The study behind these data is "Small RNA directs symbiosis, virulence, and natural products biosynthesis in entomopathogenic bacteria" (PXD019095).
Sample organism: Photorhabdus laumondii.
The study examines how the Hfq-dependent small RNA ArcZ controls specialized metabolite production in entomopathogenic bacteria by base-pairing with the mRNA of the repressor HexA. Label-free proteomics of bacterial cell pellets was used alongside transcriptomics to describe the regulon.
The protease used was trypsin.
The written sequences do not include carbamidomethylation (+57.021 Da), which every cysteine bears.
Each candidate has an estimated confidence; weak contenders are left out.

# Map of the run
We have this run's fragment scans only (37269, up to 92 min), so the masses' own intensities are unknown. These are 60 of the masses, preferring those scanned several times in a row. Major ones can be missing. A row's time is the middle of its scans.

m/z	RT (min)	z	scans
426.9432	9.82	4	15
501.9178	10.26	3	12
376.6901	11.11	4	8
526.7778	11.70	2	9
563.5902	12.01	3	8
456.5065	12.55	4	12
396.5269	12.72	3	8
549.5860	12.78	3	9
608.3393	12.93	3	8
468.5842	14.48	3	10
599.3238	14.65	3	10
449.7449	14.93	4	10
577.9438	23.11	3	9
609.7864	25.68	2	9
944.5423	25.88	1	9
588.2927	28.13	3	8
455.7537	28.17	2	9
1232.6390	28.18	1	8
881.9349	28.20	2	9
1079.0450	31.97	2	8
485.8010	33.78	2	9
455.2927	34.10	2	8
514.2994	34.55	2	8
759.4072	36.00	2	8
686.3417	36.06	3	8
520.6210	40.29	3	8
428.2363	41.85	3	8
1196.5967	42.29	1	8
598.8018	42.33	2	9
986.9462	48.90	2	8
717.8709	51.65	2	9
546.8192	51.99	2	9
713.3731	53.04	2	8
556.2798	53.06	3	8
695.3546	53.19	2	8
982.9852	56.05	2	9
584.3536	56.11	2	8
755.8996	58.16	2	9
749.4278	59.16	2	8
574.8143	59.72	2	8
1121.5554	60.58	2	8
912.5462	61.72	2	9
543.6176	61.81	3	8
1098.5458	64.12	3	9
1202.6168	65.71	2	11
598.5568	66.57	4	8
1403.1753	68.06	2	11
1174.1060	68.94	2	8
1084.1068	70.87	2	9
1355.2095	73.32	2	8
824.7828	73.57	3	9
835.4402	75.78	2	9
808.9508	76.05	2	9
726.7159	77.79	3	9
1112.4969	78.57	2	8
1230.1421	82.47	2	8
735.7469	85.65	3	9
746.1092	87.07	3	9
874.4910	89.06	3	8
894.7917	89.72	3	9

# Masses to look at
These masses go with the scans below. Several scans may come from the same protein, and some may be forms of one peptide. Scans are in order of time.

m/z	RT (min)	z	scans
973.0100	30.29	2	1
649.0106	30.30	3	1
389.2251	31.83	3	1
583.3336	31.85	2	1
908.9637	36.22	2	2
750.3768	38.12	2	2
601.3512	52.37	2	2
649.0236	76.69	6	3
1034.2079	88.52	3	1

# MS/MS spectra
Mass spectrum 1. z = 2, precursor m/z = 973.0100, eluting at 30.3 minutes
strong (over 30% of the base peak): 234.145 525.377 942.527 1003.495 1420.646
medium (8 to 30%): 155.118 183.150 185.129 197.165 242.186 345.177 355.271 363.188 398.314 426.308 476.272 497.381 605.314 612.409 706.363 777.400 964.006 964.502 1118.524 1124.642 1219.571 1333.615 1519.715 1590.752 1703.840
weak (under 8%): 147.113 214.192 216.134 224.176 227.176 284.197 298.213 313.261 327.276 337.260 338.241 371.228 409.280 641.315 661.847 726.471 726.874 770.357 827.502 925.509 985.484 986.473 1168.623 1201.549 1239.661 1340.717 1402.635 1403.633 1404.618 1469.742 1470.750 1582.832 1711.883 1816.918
Leading candidate: KILAVSNTDPEATELESK [99%]
Protein: Phosphoribosylformylglycinamidine cyclo-ligase (purM, Q7N3F7)
Identified fragments:
mz,ion
1003.50,y9
1420.65,y13
942.53,b9
525.38,b5
234.15,y2
1519.72,y14
964.50,precursor-NH3 2+
1590.75,y15
497.38,a5
1118.52,y10
1333.62,y12
426.31,b4
1219.57,y11
476.27,y4
355.27,b3
363.19,y3
706.36,y6
1703.84,y16
777.40,y7
605.31,y5
964.01,precursor-H2O 2+
612.41,b6
345.18,y3-H2O
398.31,a4
185.13,int. LA
242.19,b2
337.26,b3-H2O
214.19,a2
827.50,b8
1711.88,b16
1470.75,b14 M+1
298.21,int. ILA
147.11,y1
1239.66,b12
327.28,a3
1469.74,b14
1403.63,y13-H2O M+1
985.48,y9-H2O
1168.62,b11
1582.83,b15
1402.64,y13-H2O
284.20,int. LAV
216.13,y2-H2O
1201.55,y11-H2O
224.18,b2-H2O
1340.72,b13
641.32,int. PEATEL
1404.62,y13-H2O M+2
1816.92,y17
227.18,int. IL
661.85,b13-H2O 2+
409.28,b4-NH3
371.23,int. LAVS
986.47,y9-NH3
338.24,b3-NH3

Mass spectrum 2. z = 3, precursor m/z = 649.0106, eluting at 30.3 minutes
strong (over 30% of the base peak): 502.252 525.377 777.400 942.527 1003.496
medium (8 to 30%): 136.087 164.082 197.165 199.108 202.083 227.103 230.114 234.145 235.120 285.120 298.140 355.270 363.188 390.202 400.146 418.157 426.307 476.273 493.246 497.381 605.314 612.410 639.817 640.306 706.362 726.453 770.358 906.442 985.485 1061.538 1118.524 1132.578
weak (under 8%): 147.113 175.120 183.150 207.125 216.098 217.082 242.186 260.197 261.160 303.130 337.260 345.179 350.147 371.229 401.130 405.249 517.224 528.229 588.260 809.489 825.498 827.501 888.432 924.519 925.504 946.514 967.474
Same neutral mass as scan 1, in a different charge state and at about the same time. Shared peaks include scan 1's y2, y3, y4, y5, y6, y7, y9 and y10.
Leading candidate: KILAVSNTDPEATELESK [99%]
Protein: Phosphoribosylformylglycinamidine cyclo-ligase (purM, Q7N3F7)
Identified fragments:
mz,ion
1003.50,y9
502.25,y9 2+
777.40,y7
942.53,b9
525.38,b5
706.36,y6
227.10,int. PE
906.44,y8
234.15,y2
199.11,int. PE-CO
418.16,int. SNTD
202.08,int. SN
426.31,b4
476.27,y4
497.38,a5
493.25,y9-H2O 2+
355.27,b3
726.45,b7
605.31,y5
298.14,int. PEA
1118.52,y10
285.12,int. SNT-H2O
612.41,b6
985.49,y9-H2O
363.19,y3
925.50,b9-NH3
147.11,y1
888.43,y8-H2O
827.50,b8
528.23,int. PEATE
345.18,y3-H2O
924.52,b9-H2O
217.08,int. TD
405.25,b8-H2O 2+
809.49,b8-H2O
337.26,b3-H2O
303.13,int. SNT
242.19,b2
216.10,int. NT
371.23,int. LAVS

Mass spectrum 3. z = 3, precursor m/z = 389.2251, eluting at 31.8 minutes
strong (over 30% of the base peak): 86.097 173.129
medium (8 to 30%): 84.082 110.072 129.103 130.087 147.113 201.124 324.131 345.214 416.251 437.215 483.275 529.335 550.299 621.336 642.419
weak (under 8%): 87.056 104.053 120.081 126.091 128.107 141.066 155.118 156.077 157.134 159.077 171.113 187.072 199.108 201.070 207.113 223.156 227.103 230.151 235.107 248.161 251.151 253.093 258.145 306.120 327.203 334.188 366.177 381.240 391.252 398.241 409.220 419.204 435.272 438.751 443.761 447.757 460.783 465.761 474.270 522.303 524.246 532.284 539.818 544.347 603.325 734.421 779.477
Leading candidate: SLADHLLAPTK [99%]
Protein: Phosphoribosylformylglycinamidine cyclo-ligase (purM, Q7N3F7)
Identified fragments:
mz,ion
173.13,a2
86.10,imm(L/I)
483.28,y9 2+
345.21,y3
324.13,int. ADH
147.11,y1
110.07,imm(H)
129.10,y1-H2O
529.34,y5
201.12,b2
416.25,y4
84.08,imm(K-NH3)
642.42,y6
130.09,y1-NH3
437.22,int. LADH
474.27,y9-H2O 2+
447.76,y8 2+
248.16,y2
539.82,y10 2+
253.09,int. DH
199.11,int. PT
251.15,int. HL
327.20,y3-H2O
435.27,int. HLLA
171.11,int. PT-CO
779.48,y7
223.16,int. HL-CO
230.15,y2-H2O
187.07,int. AD
366.18,int. DHL
438.75,y8-H2O 2+
381.24,y7-H2O 2+
524.25,b5
159.08,int. AD-CO
398.24,y4-H2O

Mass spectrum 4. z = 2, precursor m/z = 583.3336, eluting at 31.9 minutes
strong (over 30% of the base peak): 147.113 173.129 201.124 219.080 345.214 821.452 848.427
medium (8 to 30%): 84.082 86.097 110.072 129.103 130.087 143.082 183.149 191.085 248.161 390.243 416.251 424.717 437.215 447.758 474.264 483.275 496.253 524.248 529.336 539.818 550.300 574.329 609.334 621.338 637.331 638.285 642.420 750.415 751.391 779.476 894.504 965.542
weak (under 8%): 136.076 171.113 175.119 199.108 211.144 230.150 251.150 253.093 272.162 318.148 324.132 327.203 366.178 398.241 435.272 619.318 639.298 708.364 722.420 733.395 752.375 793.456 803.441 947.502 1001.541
The same neutral mass as scan 3, in a different charge state and at about the same time. Shared peaks include scan 3's y3, y4, y5, y6, y7, y8 2+, y9 2+ and y10 2+.
Leading candidate: SLADHLLAPTK [99%]
Protein: Phosphoribosylformylglycinamidine cyclo-ligase (purM, Q7N3F7)
Identified fragments:
mz,ion
173.13,a2
345.21,y3
201.12,b2
147.11,y1
821.45,b8
965.54,y9
416.25,y4
637.33,b6
483.28,y9 2+
129.10,y1-H2O
750.42,b7
529.34,y5
642.42,y6
524.25,b5
248.16,y2
130.09,y1-NH3
390.24,y7 2+
86.10,imm(L/I)
84.08,imm(K-NH3)
779.48,y7
894.50,y8
110.07,imm(H)
437.22,int. LADH
574.33,precursor-H2O 2+
539.82,y10 2+
496.25,a5
447.76,y8 2+
609.33,a6
199.11,int. PT
324.13,int. ADH
803.44,b8-H2O
327.20,y3-H2O
272.16,b3
435.27,int. HLLA
253.09,int. DH
171.11,int. PT-CO
251.15,int. HL
366.18,int. DHL
230.15,y2-H2O
793.46,a8
398.24,y4-H2O
1001.54,b10-H2O
722.42,a7
619.32,b6-H2O
Probably mixed in: SMVPIGNYER (2+), giving y1 175.12, b2 219.08, b3 318.15, y5 638.29, y7 848.43, y8 947.50

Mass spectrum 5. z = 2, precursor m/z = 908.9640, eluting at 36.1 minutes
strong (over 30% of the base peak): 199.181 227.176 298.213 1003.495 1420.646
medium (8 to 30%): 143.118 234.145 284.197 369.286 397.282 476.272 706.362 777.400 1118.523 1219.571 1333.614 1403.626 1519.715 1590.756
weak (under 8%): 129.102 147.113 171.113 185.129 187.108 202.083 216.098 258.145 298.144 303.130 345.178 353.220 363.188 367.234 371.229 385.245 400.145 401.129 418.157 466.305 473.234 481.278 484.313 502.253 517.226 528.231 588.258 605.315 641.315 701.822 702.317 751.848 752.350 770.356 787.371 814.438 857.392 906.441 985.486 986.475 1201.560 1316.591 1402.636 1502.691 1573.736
Relative to scan 1, the neutral mass is about 128.09 Da lighter. Shared peaks include scan 1's y7, y9, y10, y11, y12, y13, y14 and y15. Shifted by that mass: scan 1's b3 to 227.18 (b2 here), b4 to 298.21 (b3 here), b5 to 397.28 (b4 here), b6 to 484.31 (b5 here), b9 to 814.44 (b8 here).
Leading candidate: ILAVSNTDPEATELESK [99%]
Protein: Phosphoribosylformylglycinamidine cyclo-ligase (purM, Q7N3F7)
Identified fragments:
mz,ion
298.21,b3
1003.50,y9
227.18,b2
1420.65,y13
199.18,a2
1118.52,y10
369.29,a4
1219.57,y11
1333.61,y12
234.15,y2
706.36,y6
143.12,int. AV-CO
397.28,b4
1403.63,y13-NH3
1590.76,y15
777.40,y7
1519.72,y14
476.27,y4
284.20,int. LAV
605.32,y5
363.19,y3
171.11,int. AV
418.16,int. SNTD
1402.64,y13-H2O
185.13,int. LA
202.08,int. SN
258.15,int. AVS
702.32,y13-NH3 2+
345.18,y3-H2O
1316.59,y12-NH3
985.49,y9-H2O
371.23,int. LAVS
814.44,b8
752.35,y14-NH3 2+ M+1
986.48,y9-NH3
303.13,int. SNT
216.10,int. NT
298.14,int. PEA
1573.74,y15-NH3
484.31,b5
641.32,int. PEATEL
701.82,y13-H2O 2+
906.44,y8
528.23,int. PEATE
147.11,y1
187.11,int. VS
502.25,y9 2+
787.37,y15-NH3 2+
1502.69,y14-NH3
751.85,y14-NH3 2+
129.10,y1-H2O
1201.56,y11-H2O
466.31,b5-H2O

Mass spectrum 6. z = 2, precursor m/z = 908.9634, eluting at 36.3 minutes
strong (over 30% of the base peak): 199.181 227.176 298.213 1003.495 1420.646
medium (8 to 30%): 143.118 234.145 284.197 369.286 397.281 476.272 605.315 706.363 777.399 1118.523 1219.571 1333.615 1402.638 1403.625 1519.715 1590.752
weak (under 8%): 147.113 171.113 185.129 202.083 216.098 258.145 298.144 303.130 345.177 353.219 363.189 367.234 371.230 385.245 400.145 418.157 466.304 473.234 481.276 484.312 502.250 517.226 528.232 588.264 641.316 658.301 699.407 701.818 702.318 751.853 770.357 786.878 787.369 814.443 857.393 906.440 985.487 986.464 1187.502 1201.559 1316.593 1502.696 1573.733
The same precursor as scan 5 and at about the same time. Shared peaks include scan 5's y9, y9 2+, y10, y11, y12, y13, y14 and y15.
Leading candidate: ILAVSNTDPEATELESK [99%]
Protein: Phosphoribosylformylglycinamidine cyclo-ligase (purM, Q7N3F7)
Identified fragments:
mz,ion
1003.50,y9
298.21,b3
227.18,b2
1420.65,y13
199.18,a2
1118.52,y10
1219.57,y11
1333.62,y12
369.29,a4
1519.72,y14
1590.75,y15
234.15,y2
1403.63,y13-NH3
143.12,int. AV-CO
777.40,y7
706.36,y6
397.28,b4
476.27,y4
284.20,int. LAV
605.32,y5
1402.64,y13-H2O
171.11,int. AV
418.16,int. SNTD
363.19,y3
702.32,y13-NH3 2+
202.08,int. SN
258.15,int. AVS
985.49,y9-H2O
185.13,int. LA
1316.59,y12-NH3
345.18,y3-H2O
787.37,y15-NH3 2+
502.25,y9 2+
906.44,y8
1573.73,y15-NH3
303.13,int. SNT
751.85,y14-NH3 2+
484.31,b5
1502.70,y14-NH3
699.41,b7
216.10,int. NT
371.23,int. LAVS
298.14,int. PEA
147.11,y1
641.32,int. PEATEL
701.82,y13-H2O 2+
528.23,int. PEATE
986.46,y9-NH3
786.88,y15-H2O 2+
1201.56,y11-H2O
466.30,b5-H2O
658.30,y12-H2O 2+

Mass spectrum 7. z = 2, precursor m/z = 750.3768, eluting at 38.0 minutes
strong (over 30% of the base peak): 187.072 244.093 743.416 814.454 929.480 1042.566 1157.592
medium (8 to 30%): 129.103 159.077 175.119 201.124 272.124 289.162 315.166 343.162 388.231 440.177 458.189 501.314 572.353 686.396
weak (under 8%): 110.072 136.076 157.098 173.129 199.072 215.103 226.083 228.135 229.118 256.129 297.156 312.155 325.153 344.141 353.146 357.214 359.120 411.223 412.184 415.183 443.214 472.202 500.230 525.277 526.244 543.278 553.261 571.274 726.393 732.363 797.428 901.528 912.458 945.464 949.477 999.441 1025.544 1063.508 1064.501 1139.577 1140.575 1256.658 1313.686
Leading candidate: DAGVDIDAGNALVNR [99%]
Protein: Phosphoribosylformylglycinamidine cyclo-ligase (purM, Q7N3F7)
Identified fragments:
mz,ion
244.09,b3
1157.59,y11
929.48,y9
814.45,y8
743.42,y7
187.07,b2
1042.57,y10
315.17,a4
458.19,b5
343.16,b4
272.12,int. GVD
129.10,int. GV-CO
159.08,a2
289.16,y2
388.23,y3
175.12,y1
201.12,int. DI-CO
501.31,y4
572.35,y5
686.40,y6
440.18,b5-H2O
157.10,int. GV
571.27,b6
1140.58,y11-NH3
229.12,int. DI
912.46,y9-NH3
344.14,int. DID
543.28,a6
215.10,int. VD
1313.69,y13
1139.58,y11-H2O
1256.66,y12
553.26,b6-H2O
226.08,b3-H2O
415.18,int. DIDA
325.15,b4-H2O
797.43,y8-NH3
443.21,int. VDID
999.44,b11
228.14,int. AGV
726.39,y7-NH3
1025.54,y10-NH3

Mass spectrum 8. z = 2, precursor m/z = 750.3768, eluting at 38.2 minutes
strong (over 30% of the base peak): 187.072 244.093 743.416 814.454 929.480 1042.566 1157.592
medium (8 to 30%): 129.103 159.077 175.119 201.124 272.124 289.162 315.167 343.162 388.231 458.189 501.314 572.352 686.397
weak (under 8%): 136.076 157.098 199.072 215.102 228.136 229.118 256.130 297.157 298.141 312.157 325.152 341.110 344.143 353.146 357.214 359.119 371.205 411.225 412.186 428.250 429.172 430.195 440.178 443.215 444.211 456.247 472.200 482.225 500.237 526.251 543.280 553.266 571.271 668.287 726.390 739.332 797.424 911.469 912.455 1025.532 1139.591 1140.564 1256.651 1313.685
Same precursor as scan 7 and at about the same time. The peaks in common include scan 7's y6, y7, y8, y9, y10, y11, y12 and y13.
Leading candidate: DAGVDIDAGNALVNR [99%]
Protein: Phosphoribosylformylglycinamidine cyclo-ligase (purM, Q7N3F7)
Identified fragments:
mz,ion
929.48,y9
1157.59,y11
244.09,b3
814.45,y8
743.42,y7
1042.57,y10
187.07,b2
458.19,b5
315.17,a4
343.16,b4
272.12,int. GVD
289.16,y2
129.10,int. GV-CO
388.23,y3
159.08,a2
501.31,y4
175.12,y1
572.35,y5
686.40,y6
201.12,int. DI-CO
440.18,b5-H2O
344.14,int. DID
571.27,b6
157.10,int. GV
229.12,int. DI
912.46,y9-NH3
543.28,a6
1140.56,y11-NH3
1313.69,y13
1256.65,y12
228.14,int. AGV
1139.59,y11-H2O
215.10,int. VD
553.27,b6-H2O
325.15,b4-H2O
726.39,y7-NH3
371.21,y3-NH3
911.47,y9-H2O
797.42,y8-NH3
443.22,int. VDID
430.20,a5
668.29,b7-H2O
739.33,b8-H2O
1025.53,y10-NH3

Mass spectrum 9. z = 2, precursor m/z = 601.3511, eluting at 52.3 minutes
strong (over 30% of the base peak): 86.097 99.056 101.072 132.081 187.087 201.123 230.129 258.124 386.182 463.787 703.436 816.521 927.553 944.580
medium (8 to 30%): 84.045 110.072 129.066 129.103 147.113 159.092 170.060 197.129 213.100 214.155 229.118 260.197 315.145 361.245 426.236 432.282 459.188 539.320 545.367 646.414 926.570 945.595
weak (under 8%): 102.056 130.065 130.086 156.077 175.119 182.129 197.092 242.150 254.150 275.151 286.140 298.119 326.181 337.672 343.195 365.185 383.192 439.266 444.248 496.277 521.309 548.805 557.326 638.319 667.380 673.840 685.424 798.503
Leading candidate: AWQIGTIATLK [99%]
Protein: Phosphoribosylformylglycinamidine cyclo-ligase (purM, Q7N3F7)
Identified fragments:
mz,ion
258.12,b2
703.44,y7
101.07,imm(Q)
816.52,y8
230.13,a2
386.18,b3
944.58,y9
463.79,y9-H2O 2+
927.55,y9-NH3
86.10,imm(L/I)
84.05,imm(Q-NH3)
432.28,y4
361.25,y3
945.60,y9 M+1
214.16,int. QI-CO
147.11,y1
159.09,imm(W)
545.37,y5
315.15,int. WQ
926.57,y9-H2O
260.20,y2
646.41,y6
129.10,y1-H2O
685.42,y7-H2O
343.20,int. GTIA
242.15,int. QI
130.09,y1-NH3
798.50,y8-H2O

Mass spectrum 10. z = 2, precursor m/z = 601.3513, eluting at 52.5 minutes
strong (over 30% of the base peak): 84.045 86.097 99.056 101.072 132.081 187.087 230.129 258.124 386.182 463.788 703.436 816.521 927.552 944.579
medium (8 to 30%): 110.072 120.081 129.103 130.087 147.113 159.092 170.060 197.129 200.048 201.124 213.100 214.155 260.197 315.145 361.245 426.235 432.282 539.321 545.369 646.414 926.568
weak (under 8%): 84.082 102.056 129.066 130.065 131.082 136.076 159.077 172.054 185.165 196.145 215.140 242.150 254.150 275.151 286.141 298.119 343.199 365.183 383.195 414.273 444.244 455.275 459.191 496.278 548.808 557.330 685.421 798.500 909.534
The same precursor as scan 9 and at about the same time. Recurring here: scan 9's y2, y3, y4, y5, y6, y7, y8 and y9.
Leading candidate: AWQIGTIATLK [99%]
Protein: Phosphoribosylformylglycinamidine cyclo-ligase (purM, Q7N3F7)
Identified fragments:
mz,ion
258.12,b2
703.44,y7
101.07,imm(Q)
816.52,y8
230.13,a2
86.10,imm(L/I)
386.18,b3
944.58,y9
463.79,y9-H2O 2+
927.55,y9-NH3
84.05,imm(Q-NH3)
432.28,y4
361.25,y3
147.11,y1
159.09,imm(W)
214.16,int. QI-CO
260.20,y2
197.13,int. TI-H2O
646.41,y6
129.10,y1-H2O
130.09,y1-NH3
545.37,y5
926.57,y9-H2O
315.15,int. WQ
242.15,int. QI
685.42,y7-H2O
84.08,imm(K-NH3)
215.14,int. TI
343.20,int. GTIA
131.08,int. GT-CO
414.27,y4-H2O
159.08,int. GT

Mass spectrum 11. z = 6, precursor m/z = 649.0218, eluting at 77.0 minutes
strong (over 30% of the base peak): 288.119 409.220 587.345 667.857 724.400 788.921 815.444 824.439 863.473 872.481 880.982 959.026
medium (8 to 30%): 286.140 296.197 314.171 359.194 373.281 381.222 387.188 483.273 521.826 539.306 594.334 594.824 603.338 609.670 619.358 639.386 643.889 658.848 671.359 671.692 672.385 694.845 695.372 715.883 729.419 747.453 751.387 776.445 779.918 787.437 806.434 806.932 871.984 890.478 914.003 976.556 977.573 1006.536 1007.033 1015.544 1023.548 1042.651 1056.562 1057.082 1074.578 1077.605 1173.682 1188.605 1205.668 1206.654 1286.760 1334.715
Leading candidate: unassigned

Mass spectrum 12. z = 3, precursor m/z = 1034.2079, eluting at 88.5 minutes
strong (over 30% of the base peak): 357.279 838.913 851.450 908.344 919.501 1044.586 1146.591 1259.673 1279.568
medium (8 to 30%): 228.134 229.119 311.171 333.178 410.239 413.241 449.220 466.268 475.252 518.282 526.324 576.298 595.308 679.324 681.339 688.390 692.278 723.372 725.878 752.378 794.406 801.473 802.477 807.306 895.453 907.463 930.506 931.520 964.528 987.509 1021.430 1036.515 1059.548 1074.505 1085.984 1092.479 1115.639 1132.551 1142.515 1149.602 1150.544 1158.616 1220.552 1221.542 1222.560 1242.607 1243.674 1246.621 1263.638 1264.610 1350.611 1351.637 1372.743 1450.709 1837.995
Leading candidate: TFNCGVGMVIALPPTAVEQAIELLTAAGEK [90%]
Protein: Phosphoribosylformylglycinamidine cyclo-ligase (purM, Q7N3F7)
Identified fragments:
mz,ion
919.50,y18 2+
1044.59,y10
1838.00,y18
931.52,y9
576.30,y6
802.48,y8
1115.64,y11
229.12,y5-H2O 2+
1150.54,b11
1263.64,b12
1372.74,y13
333.18,y3
595.31,int. PPTAVE
475.25,y5
1246.62,b12-NH3
1132.55,b11-H2O
1243.67,y12
466.27,y9 2+

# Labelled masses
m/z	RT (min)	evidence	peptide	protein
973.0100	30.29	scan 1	KILAVSNTDPEATELESK	purM
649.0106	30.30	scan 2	KILAVSNTDPEATELESK	purM
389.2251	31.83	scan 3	SLADHLLAPTK	purM
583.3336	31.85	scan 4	SLADHLLAPTK	purM
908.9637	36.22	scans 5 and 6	ILAVSNTDPEATELESK	purM
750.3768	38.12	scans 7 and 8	DAGVDIDAGNALVNR	purM
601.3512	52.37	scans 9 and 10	AWQIGTIATLK	purM
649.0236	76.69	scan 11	not assigned	-
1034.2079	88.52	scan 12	TFNCGVGMVIALPPTAVEQAIELLTAAGEK	purM

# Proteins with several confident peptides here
- Scans 1, 2, 3, 4, 5, 6, 7, 8, 9, 10 and 12: 6 peptides of Phosphoribosylformylglycinamidine cyclo-ligase (purM, Q7N3F7). These scans cover residues 11-25, 199-227 and 297-337 of its 346 residues.